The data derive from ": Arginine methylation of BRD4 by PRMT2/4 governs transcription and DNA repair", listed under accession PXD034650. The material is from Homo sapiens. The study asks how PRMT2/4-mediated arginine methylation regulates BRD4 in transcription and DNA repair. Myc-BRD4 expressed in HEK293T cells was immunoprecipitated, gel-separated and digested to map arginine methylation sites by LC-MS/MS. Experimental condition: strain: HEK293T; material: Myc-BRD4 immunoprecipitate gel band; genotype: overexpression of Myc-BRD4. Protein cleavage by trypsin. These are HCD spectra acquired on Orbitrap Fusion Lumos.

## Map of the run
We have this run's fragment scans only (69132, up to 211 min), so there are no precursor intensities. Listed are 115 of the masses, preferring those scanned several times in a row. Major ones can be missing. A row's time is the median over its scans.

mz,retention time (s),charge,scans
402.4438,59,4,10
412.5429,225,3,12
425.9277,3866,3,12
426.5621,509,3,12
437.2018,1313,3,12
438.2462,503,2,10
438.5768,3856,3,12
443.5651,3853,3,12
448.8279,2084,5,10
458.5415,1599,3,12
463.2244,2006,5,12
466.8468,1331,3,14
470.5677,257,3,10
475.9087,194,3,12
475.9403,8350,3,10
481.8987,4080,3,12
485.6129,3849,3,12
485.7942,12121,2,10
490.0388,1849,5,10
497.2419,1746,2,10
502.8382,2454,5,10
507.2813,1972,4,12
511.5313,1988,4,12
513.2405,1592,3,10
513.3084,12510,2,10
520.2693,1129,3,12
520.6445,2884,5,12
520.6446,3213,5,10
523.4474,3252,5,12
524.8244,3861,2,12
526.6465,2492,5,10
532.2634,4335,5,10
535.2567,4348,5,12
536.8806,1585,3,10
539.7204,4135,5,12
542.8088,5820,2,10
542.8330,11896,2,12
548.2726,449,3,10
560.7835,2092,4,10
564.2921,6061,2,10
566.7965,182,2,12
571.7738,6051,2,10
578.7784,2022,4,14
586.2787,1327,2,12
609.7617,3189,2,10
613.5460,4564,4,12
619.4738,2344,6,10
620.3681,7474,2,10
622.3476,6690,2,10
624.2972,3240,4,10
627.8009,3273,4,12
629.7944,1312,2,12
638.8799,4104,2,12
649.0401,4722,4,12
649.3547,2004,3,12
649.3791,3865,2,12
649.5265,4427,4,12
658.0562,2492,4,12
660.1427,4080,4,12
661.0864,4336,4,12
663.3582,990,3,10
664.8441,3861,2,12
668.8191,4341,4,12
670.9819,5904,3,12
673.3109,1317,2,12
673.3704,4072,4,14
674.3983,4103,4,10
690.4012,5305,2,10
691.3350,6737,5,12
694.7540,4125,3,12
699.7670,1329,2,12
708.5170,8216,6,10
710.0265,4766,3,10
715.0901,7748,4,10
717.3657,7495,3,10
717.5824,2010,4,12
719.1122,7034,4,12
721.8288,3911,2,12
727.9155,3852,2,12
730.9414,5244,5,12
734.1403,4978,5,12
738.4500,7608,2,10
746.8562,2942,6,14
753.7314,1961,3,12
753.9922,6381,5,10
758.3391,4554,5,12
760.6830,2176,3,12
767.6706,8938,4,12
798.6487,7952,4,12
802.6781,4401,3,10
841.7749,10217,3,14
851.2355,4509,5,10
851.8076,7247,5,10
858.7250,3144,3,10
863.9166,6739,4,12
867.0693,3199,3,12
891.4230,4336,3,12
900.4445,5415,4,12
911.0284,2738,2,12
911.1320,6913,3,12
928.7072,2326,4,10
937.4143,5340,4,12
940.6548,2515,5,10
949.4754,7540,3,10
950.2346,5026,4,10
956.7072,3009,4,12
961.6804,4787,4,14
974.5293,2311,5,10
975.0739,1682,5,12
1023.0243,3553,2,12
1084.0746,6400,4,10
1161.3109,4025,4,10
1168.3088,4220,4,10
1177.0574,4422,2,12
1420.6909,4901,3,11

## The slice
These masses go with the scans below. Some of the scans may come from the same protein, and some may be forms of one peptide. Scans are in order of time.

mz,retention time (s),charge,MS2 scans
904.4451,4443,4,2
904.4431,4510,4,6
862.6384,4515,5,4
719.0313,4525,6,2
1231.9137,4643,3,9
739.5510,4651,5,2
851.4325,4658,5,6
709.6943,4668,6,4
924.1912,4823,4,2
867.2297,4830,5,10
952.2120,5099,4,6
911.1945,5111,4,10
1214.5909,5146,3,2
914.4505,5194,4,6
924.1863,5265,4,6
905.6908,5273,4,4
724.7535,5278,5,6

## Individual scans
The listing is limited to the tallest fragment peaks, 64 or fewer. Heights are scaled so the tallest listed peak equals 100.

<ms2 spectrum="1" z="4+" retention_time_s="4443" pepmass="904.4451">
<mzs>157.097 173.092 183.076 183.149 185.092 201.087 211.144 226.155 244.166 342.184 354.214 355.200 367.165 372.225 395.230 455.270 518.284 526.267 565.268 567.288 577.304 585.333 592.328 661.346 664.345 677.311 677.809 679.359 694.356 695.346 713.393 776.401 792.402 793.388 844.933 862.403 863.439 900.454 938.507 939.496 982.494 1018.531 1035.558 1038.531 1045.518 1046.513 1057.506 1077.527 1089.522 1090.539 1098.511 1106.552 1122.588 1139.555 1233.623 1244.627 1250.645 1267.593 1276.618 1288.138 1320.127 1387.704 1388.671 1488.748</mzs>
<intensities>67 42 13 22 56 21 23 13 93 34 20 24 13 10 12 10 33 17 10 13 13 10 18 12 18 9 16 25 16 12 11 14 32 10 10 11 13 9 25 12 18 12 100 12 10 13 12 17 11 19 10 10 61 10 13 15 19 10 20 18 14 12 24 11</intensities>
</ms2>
Possible peptides:
1. EAPSPLMIHSPQM[Oxidation]SQ[Deamidated]FQSLTHQSPPQQNVQPK (50%)
2. EAPSPLMIHSPQM[Oxidation]SQFQSLTHQSPPQQNVQPK selected as M+1 (30%)
3. EAPSPLMIHSPQM[Oxidation]SQFQ[Deamidated]SLTHQSPPQQNVQPK (10%)
Source protein: Bromodomain-containing protein 4 (BRD4, O60885)
Explained peaks for the first candidate:
int PS-CO 157.10
a2 173.09
b2-H2O 183.08
int PL-CO 183.15
int PS 185.09
b2 201.09
int PL 211.14
y2-H2O 226.16
y2 244.17
int PLM 342.18
y3-H2O 354.21
y3-NH3 355.20
b4-H2O 367.17
y3 372.23
int PSPL 395.23
int PLMI 455.27
y9²⁺ 518.28
int PSPLM 526.27
int PPQQN 565.27
int PQQNV 567.29
b6-H2O 577.30
y5 585.33
int PLMIH 592.33
int PLMIHS 679.36
y12²⁺ 694.36
int PQQNVQ 695.35
y6 713.39
y15²⁺ 844.93
y16-NH3²⁺ 900.45
y8 938.51
y17²⁺ 982.49
y9-NH3 1018.53
y9 1035.56
b10-H2O 1045.52
b10-H2O M+1 1046.51
y28³⁺ 1077.53
y19²⁺ 1090.54
y29³⁺ 1106.55
y10 1122.59
y11-NH3 1233.62
y11 1250.65
y22-H2O²⁺ 1267.59
y22²⁺ 1276.62
y23²⁺ 1320.13
y12 1387.70
y24²⁺ 1388.67
y13 1488.75

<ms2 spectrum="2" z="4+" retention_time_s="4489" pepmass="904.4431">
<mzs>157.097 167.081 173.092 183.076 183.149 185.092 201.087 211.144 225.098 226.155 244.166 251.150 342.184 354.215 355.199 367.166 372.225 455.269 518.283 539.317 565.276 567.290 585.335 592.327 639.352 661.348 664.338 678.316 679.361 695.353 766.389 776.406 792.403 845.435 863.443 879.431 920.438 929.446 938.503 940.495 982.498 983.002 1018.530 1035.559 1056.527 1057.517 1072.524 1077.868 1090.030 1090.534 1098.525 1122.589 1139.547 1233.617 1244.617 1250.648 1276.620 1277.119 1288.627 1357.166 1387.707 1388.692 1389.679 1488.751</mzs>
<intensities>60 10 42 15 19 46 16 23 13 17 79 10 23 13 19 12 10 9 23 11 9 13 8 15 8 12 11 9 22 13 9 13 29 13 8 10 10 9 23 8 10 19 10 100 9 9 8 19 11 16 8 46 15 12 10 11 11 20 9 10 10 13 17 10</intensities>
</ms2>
Possible peptides:
1. EAPSPLMIHSPQM[Oxidation]SQ[Deamidated]FQSLTHQSPPQQNVQPK (30%)
2. EAPSPLMIHSPQM[Oxidation]SQFQ[Deamidated]SLTHQSPPQQNVQPK (25%)
3. EAPSPLMIHSPQM[Oxidation]SQFQSLTHQSPPQQNVQPK selected as M+1 (10%)
4. something else (35%)
Source protein: Bromodomain-containing protein 4 (BRD4, O60885), if the peptide is right
Explained peaks for the first candidate:
int PS-CO 157.10
int PS-H2O 167.08
a2 173.09
b2-H2O 183.08
int PL-CO 183.15
int PS 185.09
b2 201.09
int PL 211.14
int HS 225.10
y2-H2O 226.16
y2 244.17
int IH 251.15
int PLM 342.18
y3-H2O 354.22
y3-NH3 355.20
b4-H2O 367.17
y3 372.23
int PLMI 455.27
y9²⁺ 518.28
int PPQQN 565.28
int PQQNV 567.29
y5 585.34
int PLMIH 592.33
int PSPLMI 639.35
int PPQQNV 664.34
int PLMIHS 679.36
y8 938.50
y17²⁺ 982.50
y17²⁺ M+1 983.00
y9-NH3 1018.53
y9 1035.56
y19²⁺ 1090.53
y10 1122.59
y11-NH3 1233.62
y22-CH4SO²⁺ 1244.62
y11 1250.65
y22²⁺ 1276.62
y22²⁺ M+1 1277.12
b12 1288.63
y12 1387.71
y13 1488.75

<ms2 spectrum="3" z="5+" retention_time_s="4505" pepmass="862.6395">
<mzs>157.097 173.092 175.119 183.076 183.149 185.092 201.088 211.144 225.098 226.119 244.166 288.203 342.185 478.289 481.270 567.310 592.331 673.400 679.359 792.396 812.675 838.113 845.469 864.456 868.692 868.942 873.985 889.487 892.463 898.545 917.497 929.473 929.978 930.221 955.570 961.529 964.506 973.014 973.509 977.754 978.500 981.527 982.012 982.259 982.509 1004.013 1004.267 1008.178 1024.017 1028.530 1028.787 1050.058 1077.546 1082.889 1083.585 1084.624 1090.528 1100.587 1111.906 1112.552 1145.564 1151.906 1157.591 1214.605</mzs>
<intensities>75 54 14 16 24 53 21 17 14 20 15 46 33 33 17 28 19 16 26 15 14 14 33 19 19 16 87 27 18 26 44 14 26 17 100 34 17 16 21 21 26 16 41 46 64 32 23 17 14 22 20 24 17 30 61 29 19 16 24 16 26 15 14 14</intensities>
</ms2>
Possible peptides:
1. EAPSPLMIHSPQMSQFQSLTHQSPPQQNVQPK[Carbamidomethyl]KQELR (35%)
2. something else (65%)
Source protein: Bromodomain-containing protein 4 (BRD4, O60885), if the peptide is right
Explained peaks:
a2 173.09
y1 175.12
b2-H2O 183.08
b2 201.09
y2 288.20
int PLM 342.19
y7²⁺ 478.29
int PLMIH 592.33
y5 673.40
int PLMIHS 679.36
y14²⁺ 873.99
y22³⁺ 892.46
y15²⁺ 917.50
y7 955.57
y16-NH3²⁺ 973.01
y16-NH3²⁺ M+1 973.51
y16²⁺ 981.53
y17²⁺ 1050.06
y27³⁺ 1082.89
y18²⁺ 1100.59
y28³⁺ 1111.91
y29³⁺ 1157.59

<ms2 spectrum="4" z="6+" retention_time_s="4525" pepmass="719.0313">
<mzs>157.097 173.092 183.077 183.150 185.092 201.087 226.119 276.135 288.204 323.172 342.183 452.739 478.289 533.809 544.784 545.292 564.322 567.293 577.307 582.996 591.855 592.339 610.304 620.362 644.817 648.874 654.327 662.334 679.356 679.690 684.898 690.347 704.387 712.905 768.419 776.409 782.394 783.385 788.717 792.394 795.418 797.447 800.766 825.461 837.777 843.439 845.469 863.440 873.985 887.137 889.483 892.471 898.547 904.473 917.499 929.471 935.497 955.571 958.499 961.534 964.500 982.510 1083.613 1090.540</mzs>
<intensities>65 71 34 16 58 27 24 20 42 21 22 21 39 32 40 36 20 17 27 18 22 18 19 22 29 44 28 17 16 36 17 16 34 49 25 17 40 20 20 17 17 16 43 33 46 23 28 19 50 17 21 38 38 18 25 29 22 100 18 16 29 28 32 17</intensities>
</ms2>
Possible peptides:
1. EAPSPLMIHSPQMSQFQSLTHQSPPQQNVQPK[Carbamidomethyl]KQELR (15%)
2. EAPSPLMIHSPQMSQFQSLTHQSPPQQNVQPKK[Carbamidomethyl]QELR (15%)
3. EAPSPLMIHSPQMSQFQSLTHQSPPQQNVQPKKQE[Carbamidomethyl]LR (10%)
4. something else (60%)
Same sequence; the site is what is uncertain.
Source protein: Bromodomain-containing protein 4 (BRD4, O60885), if the peptide is right
Explained peaks for the first candidate:
int PS-CO 157.10
a2 173.09
b2-H2O 183.08
int PS 185.09
b2 201.09
int PQ 226.12
int QF 276.14
y2 288.20
int PPQ 323.17
int PLM 342.18
y7²⁺ 478.29
y8-NH3²⁺ 533.81
int PQQNV 567.29
b6-H2O 577.31
y14³⁺ 583.00
y9²⁺ 591.86
b12²⁺ 644.82
y10²⁺ 648.87
y11-NH3²⁺ 704.39
y11²⁺ 712.91
y12-NH3²⁺ 768.42
b21³⁺ 783.39
y20³⁺ 800.77
y13²⁺ 825.46
y14²⁺ 873.99
y22³⁺ 892.47
y15²⁺ 917.50
y7 955.57

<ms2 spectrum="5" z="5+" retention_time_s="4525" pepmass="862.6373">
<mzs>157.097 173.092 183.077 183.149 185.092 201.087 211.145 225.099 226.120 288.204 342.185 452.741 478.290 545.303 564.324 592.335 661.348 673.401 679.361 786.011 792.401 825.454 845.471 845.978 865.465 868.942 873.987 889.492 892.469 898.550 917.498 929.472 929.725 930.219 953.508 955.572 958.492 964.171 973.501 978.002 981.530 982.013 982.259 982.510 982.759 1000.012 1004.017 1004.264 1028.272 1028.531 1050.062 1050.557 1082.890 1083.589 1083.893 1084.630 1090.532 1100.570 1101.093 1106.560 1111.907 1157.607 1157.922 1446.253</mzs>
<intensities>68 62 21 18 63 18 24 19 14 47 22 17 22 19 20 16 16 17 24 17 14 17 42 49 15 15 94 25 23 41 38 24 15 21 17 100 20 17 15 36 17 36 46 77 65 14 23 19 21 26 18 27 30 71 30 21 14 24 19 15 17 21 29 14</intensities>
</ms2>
Possible peptides:
1. EAPSPLMIHSPQMSQFQSLTHQSPPQQNVQPK[Carbamidomethyl]KQELR (35%)
2. something else (65%)
Source protein: Bromodomain-containing protein 4 (BRD4, O60885), if the peptide is right
Explained peaks:
a2 173.09
b2-H2O 183.08
b2 201.09
y2 288.20
int PLM 342.19
y7²⁺ 478.29
y4 545.30
y5 673.40
int PLMIHS 679.36
y13²⁺ 825.45
y14-NH3²⁺ 865.47
y14²⁺ 873.99
y22³⁺ 892.47
y15²⁺ 917.50
y7 955.57
b9-H2O 958.49
y24³⁺ 964.17
y16²⁺ 981.53
y17²⁺ 1050.06
y17²⁺ M+1 1050.56
y27³⁺ 1082.89
y28³⁺ 1111.91

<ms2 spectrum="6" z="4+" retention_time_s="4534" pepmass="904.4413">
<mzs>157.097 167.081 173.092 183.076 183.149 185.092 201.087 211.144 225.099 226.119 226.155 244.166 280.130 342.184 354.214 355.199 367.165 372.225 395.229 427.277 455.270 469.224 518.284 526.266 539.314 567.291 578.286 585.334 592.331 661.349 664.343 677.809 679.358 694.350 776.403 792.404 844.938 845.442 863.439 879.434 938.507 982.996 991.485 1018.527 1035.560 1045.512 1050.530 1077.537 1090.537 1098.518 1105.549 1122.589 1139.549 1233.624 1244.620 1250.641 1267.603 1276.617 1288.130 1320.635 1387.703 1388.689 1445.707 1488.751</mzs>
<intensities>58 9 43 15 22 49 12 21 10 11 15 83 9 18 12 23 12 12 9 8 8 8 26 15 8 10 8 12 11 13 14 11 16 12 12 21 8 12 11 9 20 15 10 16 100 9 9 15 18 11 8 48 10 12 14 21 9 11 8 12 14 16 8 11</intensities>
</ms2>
Possible peptides:
1. EAPSPLMIHSPQM[Oxidation]SQFQ[Deamidated]SLTHQSPPQQNVQPK (75%)
2. something else (25%)
Source protein: Bromodomain-containing protein 4 (BRD4, O60885), if the peptide is right
Explained peaks:
int PS-CO 157.10
int PS-H2O 167.08
a2 173.09
b2-H2O 183.08
int PL-CO 183.15
int PS 185.09
b2 201.09
int PL 211.14
int HS 225.10
int PQ 226.12
y2-H2O 226.16
y2 244.17
b3-H2O 280.13
int PLM 342.18
y3-H2O 354.21
y3-NH3 355.20
b4-H2O 367.17
y3 372.23
int PSPL 395.23
int PLMI 455.27
int MIHS 469.22
y9²⁺ 518.28
int PSPLM 526.27
int PQQNV 567.29
y5 585.33
int PLMIH 592.33
int PPQQNV 664.34
int PLMIHS 679.36
y12²⁺ 694.35
y15²⁺ 844.94
y15²⁺ M+1 845.44
y8 938.51
y17²⁺ 983.00
y9-NH3 1018.53
y9 1035.56
b10-H2O 1045.51
y28³⁺ 1077.54
y19²⁺ 1090.54
y10-NH3 1105.55
y10 1122.59
y11-NH3 1233.62
y22-CH4SO²⁺ 1244.62
y11 1250.64
y22-H2O²⁺ 1267.60
y22²⁺ 1276.62
y12 1387.70
y13 1488.75

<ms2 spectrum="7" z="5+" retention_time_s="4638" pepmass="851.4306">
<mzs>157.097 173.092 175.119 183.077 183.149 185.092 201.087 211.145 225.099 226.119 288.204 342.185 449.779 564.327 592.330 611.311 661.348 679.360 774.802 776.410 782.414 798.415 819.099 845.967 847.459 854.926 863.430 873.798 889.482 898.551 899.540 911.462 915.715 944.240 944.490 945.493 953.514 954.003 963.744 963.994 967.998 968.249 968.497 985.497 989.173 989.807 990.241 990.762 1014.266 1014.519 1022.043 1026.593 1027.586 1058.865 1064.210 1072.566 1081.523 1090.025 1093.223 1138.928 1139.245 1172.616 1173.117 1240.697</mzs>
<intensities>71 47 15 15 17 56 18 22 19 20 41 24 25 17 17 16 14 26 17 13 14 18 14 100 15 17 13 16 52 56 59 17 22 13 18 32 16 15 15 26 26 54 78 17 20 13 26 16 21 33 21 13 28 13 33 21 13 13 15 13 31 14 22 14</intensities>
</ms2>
Possible peptides:
1. EAPSPLMIHSPQMSQFQSLTHQSPPQQNVQ[Deamidated]PKKQELR (50%)
2. EAPSPLMIHSPQMSQFQSLTHQSPPQQN[Deamidated]VQPKKQELR (25%)
3. something else (25%)
Same sequence; the site is what is uncertain.
Source protein: Bromodomain-containing protein 4 (BRD4, O60885), if the peptide is right
Explained peaks for the first candidate:
a2 173.09
y1 175.12
b2-H2O 183.08
b2 201.09
y2 288.20
int PLM 342.19
y7²⁺ 449.78
int PLMIH 592.33
int PLMIHS 679.36
y14²⁺ 845.97
y22³⁺ 873.80
y15²⁺ 889.48
y7 898.55
y24³⁺ 945.49
y16²⁺ 953.51
y25³⁺ 989.17
y17²⁺ 1022.04
y8 1027.59
y27³⁺ 1064.21
y18²⁺ 1072.57
y28³⁺ 1093.22
y20²⁺ 1172.62
y20²⁺ M+1 1173.12
y10 1240.70

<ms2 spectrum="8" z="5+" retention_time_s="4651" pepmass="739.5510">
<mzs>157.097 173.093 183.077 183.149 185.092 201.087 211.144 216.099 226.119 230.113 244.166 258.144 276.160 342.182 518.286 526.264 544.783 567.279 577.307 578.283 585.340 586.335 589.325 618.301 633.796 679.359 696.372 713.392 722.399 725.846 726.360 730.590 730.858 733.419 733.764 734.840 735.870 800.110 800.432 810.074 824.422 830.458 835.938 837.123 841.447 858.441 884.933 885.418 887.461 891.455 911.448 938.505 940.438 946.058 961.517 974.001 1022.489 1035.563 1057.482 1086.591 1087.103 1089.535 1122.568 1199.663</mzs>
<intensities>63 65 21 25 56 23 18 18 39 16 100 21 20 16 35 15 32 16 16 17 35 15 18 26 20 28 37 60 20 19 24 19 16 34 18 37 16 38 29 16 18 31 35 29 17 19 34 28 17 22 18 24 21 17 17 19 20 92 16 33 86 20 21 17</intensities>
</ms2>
Possible peptides:
1. EAPSPLMIHSPQM[Oxidation]SQFQSLTHQS[Phospho]PPQQNVQPK (50%)
2. EAPSPLMIHSPQM[Oxidation]SQFQSLT[Phospho]HQSPPQQNVQPK (25%)
3. EAPSPLMIHSPQM[Oxidation]SQFQS[Phospho]LTHQSPPQQNVQPK (5%)
4. EAPSPLM[Oxidation]IHSPQMSQFQSLT[Phospho]HQSPPQQNVQPK (5%)
Same sequence; the site is what is uncertain.
Source protein: Bromodomain-containing protein 4 (BRD4, O60885)
Explained peaks for the first candidate:
a2 173.09
b2-H2O 183.08
b2 201.09
y2 244.17
y9²⁺ 518.29
b6-H2O 577.31
y5 585.34
int PLMIHS 679.36
y6-NH3 696.37
y6 713.39
b7 726.36
y13-H3PO4²⁺ 735.87
y7-NH3 824.42
y15-H3PO4²⁺ 835.94
y7 841.45
y15²⁺ 884.93
y8 938.51
y16-NH3²⁺ 940.44
y17²⁺ 1022.49
y9 1035.56

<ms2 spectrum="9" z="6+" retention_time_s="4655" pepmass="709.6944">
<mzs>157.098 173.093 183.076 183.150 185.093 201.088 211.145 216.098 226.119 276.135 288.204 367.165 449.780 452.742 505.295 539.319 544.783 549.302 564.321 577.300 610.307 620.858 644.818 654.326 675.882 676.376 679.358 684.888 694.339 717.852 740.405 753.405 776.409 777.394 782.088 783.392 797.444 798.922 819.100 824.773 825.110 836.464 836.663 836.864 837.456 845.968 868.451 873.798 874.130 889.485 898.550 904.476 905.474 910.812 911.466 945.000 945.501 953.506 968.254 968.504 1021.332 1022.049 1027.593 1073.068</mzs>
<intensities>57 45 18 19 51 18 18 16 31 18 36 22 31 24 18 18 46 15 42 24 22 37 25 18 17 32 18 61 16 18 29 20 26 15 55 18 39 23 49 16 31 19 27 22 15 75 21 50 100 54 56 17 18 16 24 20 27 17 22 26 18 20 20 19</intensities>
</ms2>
Possible peptides:
1. EAPSPLMIHSPQMSQFQSLTHQSPPQQNVQ[Deamidated]PKKQELR (75%)
2. EAPSPLMIHSPQMSQFQSLTHQSPPQQN[Deamidated]VQPKKQELR (10%)
3. something else (15%)
Same sequence; the site is what is uncertain.
Source protein: Bromodomain-containing protein 4 (BRD4, O60885)
Explained peaks for the first candidate:
int PS-CO 157.10
a2 173.09
b2-H2O 183.08
int PL-CO 183.15
int PS 185.09
b2 201.09
int PL 211.15
int SQ 216.10
int PQ 226.12
int QF 276.14
y2 288.20
b4-H2O 367.17
y7²⁺ 449.78
y8-H2O²⁺ 505.30
y14³⁺ 564.32
b6-H2O 577.30
y10²⁺ 620.86
b12²⁺ 644.82
y11-H2O²⁺ 675.88
y11-NH3²⁺ 676.38
y11²⁺ 684.89
y12-NH3²⁺ 740.41
y20³⁺ 782.09
y13²⁺ 797.44
y21³⁺ 824.77
y21³⁺ M+1 825.11
y14-NH3²⁺ 837.46
y14²⁺ 845.97
y22³⁺ 873.80
y22³⁺ M+1 874.13
y15²⁺ 889.49
y7 898.55
y16-NH3²⁺ 945.00
y24³⁺ 945.50
y16²⁺ 953.51
y17²⁺ 1022.05
y8 1027.59

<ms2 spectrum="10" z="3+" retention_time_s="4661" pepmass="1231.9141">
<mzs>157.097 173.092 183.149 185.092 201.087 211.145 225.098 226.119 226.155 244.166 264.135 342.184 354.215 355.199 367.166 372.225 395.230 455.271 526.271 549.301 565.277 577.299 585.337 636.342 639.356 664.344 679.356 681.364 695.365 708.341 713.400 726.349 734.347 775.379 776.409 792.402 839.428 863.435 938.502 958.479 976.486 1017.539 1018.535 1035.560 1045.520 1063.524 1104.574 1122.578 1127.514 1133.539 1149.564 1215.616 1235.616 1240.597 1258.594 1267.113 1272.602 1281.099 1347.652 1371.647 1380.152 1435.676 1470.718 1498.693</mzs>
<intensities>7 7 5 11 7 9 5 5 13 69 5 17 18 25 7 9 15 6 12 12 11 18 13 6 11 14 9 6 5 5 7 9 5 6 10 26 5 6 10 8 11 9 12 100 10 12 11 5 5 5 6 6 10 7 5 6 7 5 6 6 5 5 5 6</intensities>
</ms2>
Possible peptides:
1. EAPSPLMIHSPQM[Oxidation]SQFQSLTHQS[Phospho]PPQQNVQPK (65%)
2. EAPSPLMIHSPQM[Oxidation]SQFQSLT[Phospho]HQSPPQQNVQPK (10%)
3. EAPSPLMIHSPQM[Oxidation]SQFQS[Phospho]LTHQSPPQQNVQPK (5%)
4. something else (20%)
Same sequence; the site is what is uncertain.
Source protein: Bromodomain-containing protein 4 (BRD4, O60885)
Explained peaks for the first candidate:
int PS-CO 157.10
a2 173.09
int PL-CO 183.15
int PS 185.09
b2 201.09
int PL 211.15
int HS 225.10
int PQ 226.12
y2-H2O 226.16
y2 244.17
int PLM 342.18
y3-H2O 354.22
y3-NH3 355.20
b4-H2O 367.17
y3 372.23
int PSPL 395.23
int PLMI 455.27
int PSPLM 526.27
int PPQQN 565.28
b6-H2O 577.30
y5 585.34
int PSPLMI 639.36
int PPQQNV 664.34
int PLMIHS 679.36
b7-H2O 708.34
y6 713.40
b7 726.35
y12²⁺ 734.35
b8 839.43
y8 938.50
b9-H2O 958.48
b9 976.49
y9-NH3 1018.54
y9 1035.56
b10-H2O 1045.52
b10 1063.52
y10-H3PO4 1104.57
y22-H3PO4²⁺ 1267.11
b23-H3PO4²⁺ 1281.10
b13 1435.68

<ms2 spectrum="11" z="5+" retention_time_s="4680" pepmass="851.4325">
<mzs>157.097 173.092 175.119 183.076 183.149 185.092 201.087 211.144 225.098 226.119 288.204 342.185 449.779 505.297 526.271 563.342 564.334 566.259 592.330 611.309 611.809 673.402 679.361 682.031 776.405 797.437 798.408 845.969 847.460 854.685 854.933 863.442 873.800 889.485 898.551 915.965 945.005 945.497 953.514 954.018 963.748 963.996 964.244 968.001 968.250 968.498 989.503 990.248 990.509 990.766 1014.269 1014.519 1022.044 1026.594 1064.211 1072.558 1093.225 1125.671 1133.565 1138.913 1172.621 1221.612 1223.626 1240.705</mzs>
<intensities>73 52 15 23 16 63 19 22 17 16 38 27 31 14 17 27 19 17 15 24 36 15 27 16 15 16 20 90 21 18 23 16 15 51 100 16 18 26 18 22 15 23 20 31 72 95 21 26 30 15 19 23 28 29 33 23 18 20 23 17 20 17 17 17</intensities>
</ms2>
Possible peptides:
1. EAPSPLMIHSPQMSQFQSLTHQSPPQQN[Deamidated]VQPKKQELR (95%)
Source protein: Bromodomain-containing protein 4 (BRD4, O60885)
Explained peaks:
int PS-CO 157.10
a2 173.09
y1 175.12
b2-H2O 183.08
int PL-CO 183.15
int PS 185.09
b2 201.09
int PL 211.14
int HS 225.10
int PQ 226.12
y2 288.20
int PLM 342.19
y7²⁺ 449.78
y8-NH3²⁺ 505.30
int PSPLM 526.27
y9²⁺ 563.34
int PPQQN[Deamidated] 566.26
int PLMIH 592.33
y5 673.40
int PLMIHS 679.36
y13²⁺ 797.44
y14²⁺ 845.97
y22³⁺ 873.80
y15²⁺ 889.49
y7 898.55
y16-NH3²⁺ 945.01
y24³⁺ 945.50
y16²⁺ 953.51
y16²⁺ M+1 954.02
y17²⁺ 1022.04
y27³⁺ 1064.21
y18²⁺ 1072.56
y28³⁺ 1093.23
y9 1125.67
y29³⁺ 1138.91
y20²⁺ 1172.62
y10 1240.71

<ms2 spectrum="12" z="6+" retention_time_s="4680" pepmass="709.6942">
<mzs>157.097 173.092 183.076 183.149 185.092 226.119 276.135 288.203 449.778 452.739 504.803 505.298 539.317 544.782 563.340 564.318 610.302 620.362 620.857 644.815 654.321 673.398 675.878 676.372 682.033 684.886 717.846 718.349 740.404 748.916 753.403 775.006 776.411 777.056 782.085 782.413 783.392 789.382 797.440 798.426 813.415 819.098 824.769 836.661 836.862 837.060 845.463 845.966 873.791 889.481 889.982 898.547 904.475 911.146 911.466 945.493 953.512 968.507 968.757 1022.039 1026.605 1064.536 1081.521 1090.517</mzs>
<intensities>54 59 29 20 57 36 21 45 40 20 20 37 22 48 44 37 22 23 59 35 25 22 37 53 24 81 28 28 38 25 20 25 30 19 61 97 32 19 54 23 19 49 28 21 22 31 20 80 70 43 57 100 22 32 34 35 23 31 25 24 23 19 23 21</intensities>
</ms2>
Possible peptides:
1. EAPSPLMIHSPQMSQFQSLTHQSPPQQN[Deamidated]VQPKKQELR (50%)
2. EAPSPLMIHSPQMSQFQSLTHQSPPQQ[Deamidated]NVQPKKQELR (35%)
3. EAPSPLMIHSPQMSQFQSLTHQSPPQ[Deamidated]QNVQPKKQELR (15%)
Same sequence; the site is what is uncertain.
Source protein: Bromodomain-containing protein 4 (BRD4, O60885)
Explained peaks for the first candidate:
int PS-CO 157.10
a2 173.09
b2-H2O 183.08
int PS 185.09
int PQ 226.12
int QF 276.14
y2 288.20
y7²⁺ 449.78
y8-H2O²⁺ 504.80
y8-NH3²⁺ 505.30
y9²⁺ 563.34
y14³⁺ 564.32
y10²⁺ 620.86
b12²⁺ 644.82
y5 673.40
y11-H2O²⁺ 675.88
y11-NH3²⁺ 676.37
y11²⁺ 684.89
y12-NH3²⁺ 740.40
y12²⁺ 748.92
y20³⁺ 782.09
y20³⁺ M+1 782.41
y13²⁺ 797.44
y21³⁺ 824.77
y14²⁺ 845.97
y22³⁺ 873.79
y15²⁺ 889.48
y15²⁺ M+1 889.98
y7 898.55
y24³⁺ 945.49
y16²⁺ 953.51
y17²⁺ 1022.04
y8 1026.61

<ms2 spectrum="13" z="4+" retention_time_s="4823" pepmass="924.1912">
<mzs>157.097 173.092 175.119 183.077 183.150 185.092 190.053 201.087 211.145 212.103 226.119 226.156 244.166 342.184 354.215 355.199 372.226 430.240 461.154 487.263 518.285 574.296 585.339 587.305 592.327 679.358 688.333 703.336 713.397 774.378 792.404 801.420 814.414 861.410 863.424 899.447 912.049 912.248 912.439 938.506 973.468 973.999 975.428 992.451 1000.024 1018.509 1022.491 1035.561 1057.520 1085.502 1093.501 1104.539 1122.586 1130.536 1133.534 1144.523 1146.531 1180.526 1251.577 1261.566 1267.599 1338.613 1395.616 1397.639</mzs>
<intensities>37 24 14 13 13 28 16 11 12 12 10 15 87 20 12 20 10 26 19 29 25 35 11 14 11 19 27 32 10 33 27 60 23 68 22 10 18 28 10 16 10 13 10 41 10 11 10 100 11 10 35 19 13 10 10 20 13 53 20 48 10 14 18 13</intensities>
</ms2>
Possible peptides:
1. EAPS[Phospho]PLMIHSPQM[Oxidation]SQFQSLTHQSPPQQNVQPK (30%)
2. EAPSPLMIHS[Phospho]PQM[Oxidation]SQFQSLTHQSPPQQNVQPK (20%)
3. EAPSPLMIHSPQM[Oxidation]SQFQS[Phospho]LTHQSPPQQNVQPK (10%)
4. EAPSPLM[Oxidation]IHSPQMSQFQS[Phospho]LTHQSPPQQNVQPK (10%)
5. something else (30%)
Same sequence; the site is what is uncertain.
Source protein: Bromodomain-containing protein 4 (BRD4, O60885), if the peptide is right
Explained peaks for the first candidate:
a2 173.09
b2-H2O 183.08
b2 201.09
y2-H2O 226.16
y2 244.17
int PLM 342.18
y3-H2O 354.22
y3-NH3 355.20
y3 372.23
y9²⁺ 518.29
y5 585.34
int PLMIH 592.33
int PLMIHS 679.36
y6 713.40
y14²⁺ 801.42
y8 938.51
y17-NH3²⁺ 974.00
y9 1035.56
y10 1122.59
y22-NH3²⁺ 1267.60

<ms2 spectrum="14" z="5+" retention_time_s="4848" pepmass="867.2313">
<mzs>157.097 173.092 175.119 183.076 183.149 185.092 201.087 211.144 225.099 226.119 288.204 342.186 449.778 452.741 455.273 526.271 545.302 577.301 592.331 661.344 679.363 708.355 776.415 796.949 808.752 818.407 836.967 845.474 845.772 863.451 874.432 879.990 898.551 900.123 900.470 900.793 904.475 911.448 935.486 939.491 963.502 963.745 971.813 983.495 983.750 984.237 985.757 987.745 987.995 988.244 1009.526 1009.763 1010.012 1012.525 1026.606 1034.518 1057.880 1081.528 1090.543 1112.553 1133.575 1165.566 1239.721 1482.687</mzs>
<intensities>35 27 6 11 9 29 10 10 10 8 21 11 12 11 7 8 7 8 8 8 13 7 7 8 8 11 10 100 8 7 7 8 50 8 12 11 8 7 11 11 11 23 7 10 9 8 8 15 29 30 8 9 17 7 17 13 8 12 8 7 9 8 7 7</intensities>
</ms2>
Possible peptides:
1. EAPSPLMIHSPQMSQFQSLTHQS[Phospho]PPQQNVQPKKQELR (45%)
2. EAPSPLMIHS[Phospho]PQMSQFQSLTHQSPPQQNVQPKKQELR (15%)
3. EAPS[Phospho]PLMIHSPQMSQFQSLTHQSPPQQNVQPKKQELR (15%)
4. something else (25%)
Same sequence; the site is what is uncertain.
Source protein: Bromodomain-containing protein 4 (BRD4, O60885), if the peptide is right
Explained peaks for the first candidate:
a2 173.09
y1 175.12
b2-H2O 183.08
b2 201.09
y2 288.20
int PLM 342.19
y7²⁺ 449.78
int PLMI 455.27
int PSPLM 526.27
y4 545.30
b6-H2O 577.30
int PLMIH 592.33
int PLMIHS 679.36
y13²⁺ 796.95
y14-NH3²⁺ 836.97
y14²⁺ 845.47
y15-H3PO4²⁺ 879.99
y7 898.55
y22³⁺ 900.12
y24³⁺ 971.81
y8 1026.61
y27³⁺ 1090.54
b21-H2O²⁺ 1165.57
y10 1239.72

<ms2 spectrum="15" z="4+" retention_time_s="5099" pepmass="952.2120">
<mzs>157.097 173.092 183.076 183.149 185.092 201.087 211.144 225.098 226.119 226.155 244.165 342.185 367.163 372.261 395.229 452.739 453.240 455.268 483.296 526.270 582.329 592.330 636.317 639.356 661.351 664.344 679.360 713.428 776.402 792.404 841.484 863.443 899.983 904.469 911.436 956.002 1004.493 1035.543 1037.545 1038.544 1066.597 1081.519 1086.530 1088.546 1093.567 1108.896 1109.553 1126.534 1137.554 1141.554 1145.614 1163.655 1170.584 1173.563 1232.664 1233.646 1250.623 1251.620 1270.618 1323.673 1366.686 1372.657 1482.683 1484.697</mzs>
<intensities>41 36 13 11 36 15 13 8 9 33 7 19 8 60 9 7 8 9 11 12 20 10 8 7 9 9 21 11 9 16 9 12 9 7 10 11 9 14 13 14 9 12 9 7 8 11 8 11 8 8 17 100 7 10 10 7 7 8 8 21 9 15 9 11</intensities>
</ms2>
Possible peptides:
1. EAPSPLMIHSPQMSQFQSLTHQS[Phospho]PPQQNVQPKK (55%)
2. EAPSPLMIHSPQMSQFQS[Phospho]LTHQSPPQQNVQPKK (20%)
3. EAPSPLMIHSPQMSQFQSLT[Phospho]HQSPPQQNVQPKK (10%)
4. something else (15%)
Same sequence; the site is what is uncertain.
Source protein: Bromodomain-containing protein 4 (BRD4, O60885)
Explained peaks for the first candidate:
int PS-CO 157.10
a2 173.09
b2-H2O 183.08
int PL-CO 183.15
int PS 185.09
b2 201.09
int PL 211.14
int HS 225.10
int PQ 226.12
int PK 226.16
int PLM 342.19
b4-H2O 367.16
y3 372.26
int PSPL 395.23
int PLMI 455.27
y4-NH3 483.30
int PSPLM 526.27
y10²⁺ 582.33
int PLMIH 592.33
int PSPLMI 639.36
int PPQQNV 664.34
int PLMIHS 679.36
y6 713.43
y7 841.48
y16-H3PO4²⁺ 899.98
y17-NH3²⁺ 1004.49
y18-H3PO4²⁺ 1037.55
y9 1066.60
y18²⁺ 1086.53
y19-H2O²⁺ 1141.55
y10 1163.66
y11-H3PO4 1232.66
b12-H2O 1270.62
y24-H3PO4²⁺ 1366.69

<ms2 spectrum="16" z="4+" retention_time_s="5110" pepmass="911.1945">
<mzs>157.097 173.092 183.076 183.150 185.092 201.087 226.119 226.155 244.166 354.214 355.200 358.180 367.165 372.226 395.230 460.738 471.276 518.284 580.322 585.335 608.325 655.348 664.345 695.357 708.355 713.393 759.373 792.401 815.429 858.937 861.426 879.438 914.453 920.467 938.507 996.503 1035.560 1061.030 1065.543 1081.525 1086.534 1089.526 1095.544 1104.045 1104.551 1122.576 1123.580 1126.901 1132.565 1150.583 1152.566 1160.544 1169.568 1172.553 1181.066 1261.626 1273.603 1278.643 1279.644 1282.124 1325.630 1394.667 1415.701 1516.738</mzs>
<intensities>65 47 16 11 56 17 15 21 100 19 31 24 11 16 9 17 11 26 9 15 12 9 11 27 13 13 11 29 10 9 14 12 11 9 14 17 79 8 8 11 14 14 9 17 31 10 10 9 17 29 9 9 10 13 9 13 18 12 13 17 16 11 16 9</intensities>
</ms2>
Possible peptides:
1. EAPSPLM[Oxidation]IHSPQMSQFQSLTHQS[Formyl]PPQQNVQPK (90%)
Source protein: Bromodomain-containing protein 4 (BRD4, O60885)
Explained peaks:
int PS-CO 157.10
a2 173.09
b2-H2O 183.08
int PS 185.09
b2 201.09
int PQ 226.12
y2-H2O 226.16
y2 244.17
y3-H2O 354.21
y3-NH3 355.20
int PLM[Oxidation] 358.18
b4-H2O 367.17
y3 372.23
int PSPL 395.23
y9²⁺ 518.28
y5 585.34
int PLM[Oxidation]IH 608.33
int PSPLM[Oxidation]I 655.35
int PPQQNV 664.35
int PLM[Oxidation]IHS 695.36
y12²⁺ 708.36
y6 713.39
y14²⁺ 815.43
y15²⁺ 858.94
y16-NH3²⁺ 914.45
y8 938.51
y17²⁺ 996.50
y9 1035.56
y28³⁺ 1086.53
y19²⁺ 1104.05
y19²⁺ M+1 1104.55
y10-H2O 1132.57
y10 1150.58
y20²⁺ 1169.57
y11-NH3 1261.63
y22-NH3²⁺ 1273.60
y11 1278.64
y11 M+1 1279.64
y22²⁺ 1282.12
y23²⁺ 1325.63
y12 1415.70
y13 1516.74

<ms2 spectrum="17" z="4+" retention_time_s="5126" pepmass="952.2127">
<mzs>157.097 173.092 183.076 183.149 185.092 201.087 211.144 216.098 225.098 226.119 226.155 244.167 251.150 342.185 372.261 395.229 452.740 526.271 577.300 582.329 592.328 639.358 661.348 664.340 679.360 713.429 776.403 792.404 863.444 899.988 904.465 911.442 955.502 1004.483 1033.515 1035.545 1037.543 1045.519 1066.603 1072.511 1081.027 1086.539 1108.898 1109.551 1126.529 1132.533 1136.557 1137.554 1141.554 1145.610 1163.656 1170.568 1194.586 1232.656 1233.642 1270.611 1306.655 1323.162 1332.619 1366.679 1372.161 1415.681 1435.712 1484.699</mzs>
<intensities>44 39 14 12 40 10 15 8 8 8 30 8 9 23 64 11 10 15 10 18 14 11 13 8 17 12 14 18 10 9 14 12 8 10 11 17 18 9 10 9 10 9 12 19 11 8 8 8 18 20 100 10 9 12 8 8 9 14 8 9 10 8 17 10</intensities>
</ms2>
Possible peptides:
1. EAPSPLMIHSPQMSQFQSLTHQS[Phospho]PPQQNVQPKK (40%)
2. EAPSPLMIHSPQMSQFQS[Phospho]LTHQSPPQQNVQPKK (25%)
3. EAPSPLMIHSPQMSQFQSLT[Phospho]HQSPPQQNVQPKK (15%)
4. something else (20%)
Same sequence; the site is what is uncertain.
Source protein: Bromodomain-containing protein 4 (BRD4, O60885)
Explained peaks for the first candidate:
int PS-CO 157.10
a2 173.09
b2-H2O 183.08
int PL-CO 183.15
int PS 185.09
b2 201.09
int PL 211.14
int SQ 216.10
int HS 225.10
int PQ 226.12
int PK 226.16
int IH 251.15
int PLM 342.19
y3 372.26
int PSPL 395.23
int PSPLM 526.27
b6-H2O 577.30
y10²⁺ 582.33
int PLMIH 592.33
int PSPLMI 639.36
int PPQQNV 664.34
int PLMIHS 679.36
y6 713.43
y16-H3PO4²⁺ 899.99
y17-NH3²⁺ 1004.48
y18-H3PO4²⁺ 1037.54
b10-H2O 1045.52
y9 1066.60
y18²⁺ 1086.54
y19-H2O²⁺ 1141.55
y10 1163.66
y11-H3PO4 1232.66
b12-H2O 1270.61
y23-H3PO4²⁺ 1323.16
y24-H3PO4²⁺ 1366.68
y23²⁺ 1372.16
y24²⁺ 1415.68

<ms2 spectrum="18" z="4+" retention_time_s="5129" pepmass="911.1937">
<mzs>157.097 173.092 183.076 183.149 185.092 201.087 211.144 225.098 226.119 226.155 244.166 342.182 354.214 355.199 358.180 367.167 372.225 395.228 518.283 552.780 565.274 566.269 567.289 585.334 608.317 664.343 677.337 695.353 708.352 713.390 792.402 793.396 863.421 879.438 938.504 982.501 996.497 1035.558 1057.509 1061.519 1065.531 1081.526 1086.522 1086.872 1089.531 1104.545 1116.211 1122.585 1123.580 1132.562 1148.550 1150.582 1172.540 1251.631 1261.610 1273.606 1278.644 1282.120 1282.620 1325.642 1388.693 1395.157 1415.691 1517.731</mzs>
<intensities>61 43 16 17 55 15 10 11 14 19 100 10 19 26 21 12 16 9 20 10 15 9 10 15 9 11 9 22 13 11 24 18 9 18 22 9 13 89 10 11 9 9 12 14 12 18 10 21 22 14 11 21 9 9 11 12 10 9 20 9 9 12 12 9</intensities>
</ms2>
Possible peptides:
1. EAPSPLM[Oxidation]IHSPQMSQFQSLTHQS[Formyl]PPQQNVQPK (40%)
2. something else (60%)
Source protein: Bromodomain-containing protein 4 (BRD4, O60885), if the peptide is right
Explained peaks:
int PS-CO 157.10
a2 173.09
b2-H2O 183.08
int PL-CO 183.15
int PS 185.09
b2 201.09
int PL 211.14
int HS 225.10
int PQ 226.12
y2-H2O 226.16
y2 244.17
y3-H2O 354.21
y3-NH3 355.20
int PLM[Oxidation] 358.18
y3 372.23
int PSPL 395.23
y9²⁺ 518.28
int PPQQN 565.27
y10-NH3²⁺ 567.29
y5 585.33
int PPQQNV 664.34
int PLM[Oxidation]IHS 695.35
y12²⁺ 708.35
y6 713.39
y8 938.50
y17²⁺ 996.50
y9 1035.56
b10-H2O 1061.52
y28³⁺ 1086.52
y10-H2O 1132.56
y10 1150.58
y11-NH3 1261.61
y22-NH3²⁺ 1273.61
y11 1278.64
y22²⁺ 1282.12
y22²⁺ M+1 1282.62
y23²⁺ 1325.64
y12 1415.69

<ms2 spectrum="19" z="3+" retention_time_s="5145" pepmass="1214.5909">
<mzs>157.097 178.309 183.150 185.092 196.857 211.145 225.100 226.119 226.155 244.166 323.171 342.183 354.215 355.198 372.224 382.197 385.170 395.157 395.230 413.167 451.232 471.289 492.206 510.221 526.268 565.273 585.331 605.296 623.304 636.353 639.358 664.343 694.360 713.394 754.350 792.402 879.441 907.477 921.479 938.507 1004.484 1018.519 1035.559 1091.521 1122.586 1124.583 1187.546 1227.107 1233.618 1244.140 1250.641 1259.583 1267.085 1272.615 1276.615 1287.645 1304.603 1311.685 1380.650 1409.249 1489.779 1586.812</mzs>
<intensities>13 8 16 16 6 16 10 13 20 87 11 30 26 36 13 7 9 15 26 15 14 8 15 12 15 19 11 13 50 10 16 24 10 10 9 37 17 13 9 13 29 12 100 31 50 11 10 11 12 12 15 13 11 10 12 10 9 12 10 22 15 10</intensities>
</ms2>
Same neutral mass as scan 16, at another charge. A modification may sit on another residue here, which would move the fragments between the two sites. Shared peaks include scan 16's y2, y3, y5, y6, y8 and y9.
Possible peptides:
1. [Formyl]-EAPSPLMIHSPQM[Oxidation]SQFQSLTHQSPPQQNVQPK (85%)
2. something else (15%)
Source protein: Bromodomain-containing protein 4 (BRD4, O60885)
Explained peaks:
int PS-CO 157.10
int PL-CO 183.15
int PS 185.09
int PL 211.15
int HS 225.10
int PQ 226.12
y2-H2O 226.16
y2 244.17
int PPQ 323.17
int PLM 342.18
y3-H2O 354.22
y3-NH3 355.20
y3 372.22
a4 385.17
b4-H2O 395.16
int PSPL 395.23
b4 413.17
int PPQQ 451.23
y4 471.29
b5-H2O 492.21
b5 510.22
int PSPLM 526.27
int PPQQN 565.27
y5 585.33
b6-H2O 605.30
b6 623.30
int PSPLMI 639.36
int PPQQNV 664.34
y12²⁺ 694.36
y6 713.39
b7 754.35
y8-NH3 921.48
y8 938.51
b9 1004.48
y9 1035.56
b10 1091.52
y10 1122.59
b21-H2O²⁺ 1187.55
y11-NH3 1233.62
y11 1250.64

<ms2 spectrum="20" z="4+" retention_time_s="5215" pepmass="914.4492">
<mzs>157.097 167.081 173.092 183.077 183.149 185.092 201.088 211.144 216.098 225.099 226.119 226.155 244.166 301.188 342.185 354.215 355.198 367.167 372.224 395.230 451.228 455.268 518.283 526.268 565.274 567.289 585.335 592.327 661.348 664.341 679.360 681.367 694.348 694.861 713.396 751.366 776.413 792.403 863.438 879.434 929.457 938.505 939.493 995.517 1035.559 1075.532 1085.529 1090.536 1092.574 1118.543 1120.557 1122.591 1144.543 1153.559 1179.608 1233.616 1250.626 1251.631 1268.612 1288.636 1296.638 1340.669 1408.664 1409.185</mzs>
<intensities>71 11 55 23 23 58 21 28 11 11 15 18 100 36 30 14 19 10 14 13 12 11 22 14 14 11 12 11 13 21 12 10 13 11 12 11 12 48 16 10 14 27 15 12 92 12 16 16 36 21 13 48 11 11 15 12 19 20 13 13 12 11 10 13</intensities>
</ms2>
Possible peptides:
1. EAPSPLMIHSPQMSQFQSLTH[Carbamidomethyl]QSPPQQNVQPK (20%)
2. EAPSPLMIHSPQM[Carbamidomethyl]SQFQSLTHQSPPQQNVQPK (5%)
3. something else (75%)
Same sequence; the site is what is uncertain.
Source protein: Bromodomain-containing protein 4 (BRD4, O60885), if the peptide is right
Explained peaks for the first candidate:
a2 173.09
b2-H2O 183.08
b2 201.09
y2-H2O 226.16
y2 244.17
int PLM 342.19
y3-H2O 354.22
y3-NH3 355.20
y3 372.22
int PSPL 395.23
int PPQQ 451.23
int PLMI 455.27
y9²⁺ 518.28
int PSPLM 526.27
int PPQQN 565.27
int PQQNV 567.29
y5 585.34
int PLMIH 592.33
int PPQQNV 664.34
int PLMIHS 679.36
y6 713.40
y8 938.51
y9 1035.56
y10 1122.59
y11-NH3 1233.62
b12 1288.64
y22²⁺ 1296.64

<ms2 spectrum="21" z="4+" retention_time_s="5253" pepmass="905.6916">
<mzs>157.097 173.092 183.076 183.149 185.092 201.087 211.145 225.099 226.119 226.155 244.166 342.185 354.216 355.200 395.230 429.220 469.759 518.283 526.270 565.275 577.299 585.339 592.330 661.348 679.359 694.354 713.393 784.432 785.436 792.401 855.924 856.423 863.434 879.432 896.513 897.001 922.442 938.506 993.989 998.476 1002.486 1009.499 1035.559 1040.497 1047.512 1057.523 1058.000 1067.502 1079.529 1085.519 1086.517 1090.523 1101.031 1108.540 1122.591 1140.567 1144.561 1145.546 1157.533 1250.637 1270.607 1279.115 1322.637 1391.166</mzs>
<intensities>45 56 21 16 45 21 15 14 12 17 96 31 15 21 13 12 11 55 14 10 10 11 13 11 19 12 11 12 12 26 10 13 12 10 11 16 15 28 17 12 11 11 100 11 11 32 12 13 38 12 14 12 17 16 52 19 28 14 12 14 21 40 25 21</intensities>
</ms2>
Possible peptides: no peptide assigned

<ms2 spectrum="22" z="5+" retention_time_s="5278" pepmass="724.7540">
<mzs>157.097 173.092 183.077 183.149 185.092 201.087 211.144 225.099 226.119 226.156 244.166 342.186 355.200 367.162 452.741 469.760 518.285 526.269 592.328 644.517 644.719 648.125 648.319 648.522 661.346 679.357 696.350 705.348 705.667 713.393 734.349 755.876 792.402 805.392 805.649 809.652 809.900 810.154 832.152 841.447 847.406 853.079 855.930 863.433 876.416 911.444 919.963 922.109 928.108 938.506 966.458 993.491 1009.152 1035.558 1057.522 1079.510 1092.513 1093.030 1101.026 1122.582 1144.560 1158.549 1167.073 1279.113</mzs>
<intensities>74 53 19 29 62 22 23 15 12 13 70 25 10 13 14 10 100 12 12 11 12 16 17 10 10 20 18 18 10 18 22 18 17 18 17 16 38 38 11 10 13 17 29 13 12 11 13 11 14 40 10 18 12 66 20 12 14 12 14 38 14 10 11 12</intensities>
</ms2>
Possible peptides: no reliable match

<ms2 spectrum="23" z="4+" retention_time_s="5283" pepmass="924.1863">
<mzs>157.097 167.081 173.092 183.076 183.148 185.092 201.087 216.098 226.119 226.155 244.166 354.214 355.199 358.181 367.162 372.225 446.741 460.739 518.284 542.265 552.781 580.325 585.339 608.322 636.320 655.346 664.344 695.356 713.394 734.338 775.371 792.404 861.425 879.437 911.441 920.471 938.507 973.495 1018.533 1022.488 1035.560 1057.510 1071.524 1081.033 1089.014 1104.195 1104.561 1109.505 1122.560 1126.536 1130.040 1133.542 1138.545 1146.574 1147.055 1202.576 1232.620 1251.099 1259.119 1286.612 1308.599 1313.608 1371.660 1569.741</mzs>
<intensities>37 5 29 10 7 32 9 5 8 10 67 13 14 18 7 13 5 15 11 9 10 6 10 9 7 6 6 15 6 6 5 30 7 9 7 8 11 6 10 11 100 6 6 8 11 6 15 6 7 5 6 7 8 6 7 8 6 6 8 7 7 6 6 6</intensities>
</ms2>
Against scan 19, the neutral mass is about 51.97 Da heavier. The peaks in common include scan 19's y2, y3, y5, y6, y8 and y9.
Possible peptides:
1. EAPSPLM[Oxidation]IHSPQMSQFQSLTHQS[Phospho]PPQQNVQPK (85%)
2. something else (15%)
Source protein: Bromodomain-containing protein 4 (BRD4, O60885)
Explained peaks:
int PS-CO 157.10
int PS-H2O 167.08
a2 173.09
b2-H2O 183.08
int PS 185.09
b2 201.09
int SQ 216.10
int PQ 226.12
y2-H2O 226.16
y2 244.17
y3-H2O 354.21
y3-NH3 355.20
int PLM[Oxidation] 358.18
b4-H2O 367.16
y3 372.23
y9²⁺ 518.28
int PSPLM[Oxidation] 542.27
y5 585.34
int PLM[Oxidation]IH 608.32
int PSPLM[Oxidation]I 655.35
int PPQQNV 664.34
int PLM[Oxidation]IHS 695.36
y6 713.39
y12²⁺ 734.34
y8 938.51
y17-H3PO4²⁺ 973.50
y9-NH3 1018.53
y17²⁺ 1022.49
y9 1035.56
y19²⁺ 1130.04
y20-H3PO4²⁺ 1146.57
y22-H3PO4²⁺ 1259.12
b12-H2O 1286.61

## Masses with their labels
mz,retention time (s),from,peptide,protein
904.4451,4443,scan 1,EAPSPLMIHSPQM[Oxidation]SQ[Deamidated]FQSLTHQSPPQQNVQPK (modification uncertain),BRD4
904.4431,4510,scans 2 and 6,EAPSPLMIHSPQM[Oxidation]SQFQ[Deamidated]SLTHQSPPQQNVQPK (uncertain),"BRD4, if the peptide is right"
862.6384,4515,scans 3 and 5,EAPSPLMIHSPQMSQFQSLTHQSPPQQNVQPK[Carbamidomethyl]KQELR (only a guess),"BRD4, if the peptide is right"
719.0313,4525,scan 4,EAPSPLMIHSPQMSQFQSLTHQSPPQQNVQPK[Carbamidomethyl]KQELR (only a guess),"BRD4, if the peptide is right"
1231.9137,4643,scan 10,EAPSPLMIHSPQM[Oxidation]SQFQSLTHQS[Phospho]PPQQNVQPK (site uncertain),BRD4
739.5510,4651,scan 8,EAPSPLMIHSPQM[Oxidation]SQFQSLTHQS[Phospho]PPQQNVQPK (site uncertain),BRD4
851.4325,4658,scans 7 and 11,EAPSPLMIHSPQMSQFQSLTHQSPPQQN[Deamidated]VQPKKQELR,BRD4
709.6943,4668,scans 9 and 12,EAPSPLMIHSPQMSQFQSLTHQSPPQQNVQ[Deamidated]PKKQELR (site uncertain),BRD4
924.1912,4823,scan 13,EAPS[Phospho]PLMIHSPQM[Oxidation]SQFQSLTHQSPPQQNVQPK (only a guess),"BRD4, if the peptide is right"
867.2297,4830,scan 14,EAPSPLMIHSPQMSQFQSLTHQS[Phospho]PPQQNVQPKKQELR (only a guess),"BRD4, if the peptide is right"
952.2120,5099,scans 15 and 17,EAPSPLMIHSPQMSQFQSLTHQS[Phospho]PPQQNVQPKK (site uncertain),BRD4
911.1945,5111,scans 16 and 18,EAPSPLM[Oxidation]IHSPQMSQFQSLTHQS[Formyl]PPQQNVQPK,BRD4
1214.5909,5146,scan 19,[Formyl]-EAPSPLMIHSPQM[Oxidation]SQFQSLTHQSPPQQNVQPK,BRD4
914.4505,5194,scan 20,EAPSPLMIHSPQMSQFQSLTH[Carbamidomethyl]QSPPQQNVQPK (only a guess),"BRD4, if the peptide is right"
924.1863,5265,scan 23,EAPSPLM[Oxidation]IHSPQMSQFQSLTHQS[Phospho]PPQQNVQPK,BRD4
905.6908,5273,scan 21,not assigned,-
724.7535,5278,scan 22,not assigned,-

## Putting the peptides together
- Scans 1, 8, 9, 10, 11, 12, 15, 16, 17, 19 and 23: 3 peptides of Bromodomain-containing protein 4 (BRD4, O60885). These scans cover residues 1061-1097 of its 1362 residues. Scans 2, 3, 4, 5, 6, 7, 13, 14, 18 and 20 may belong here too.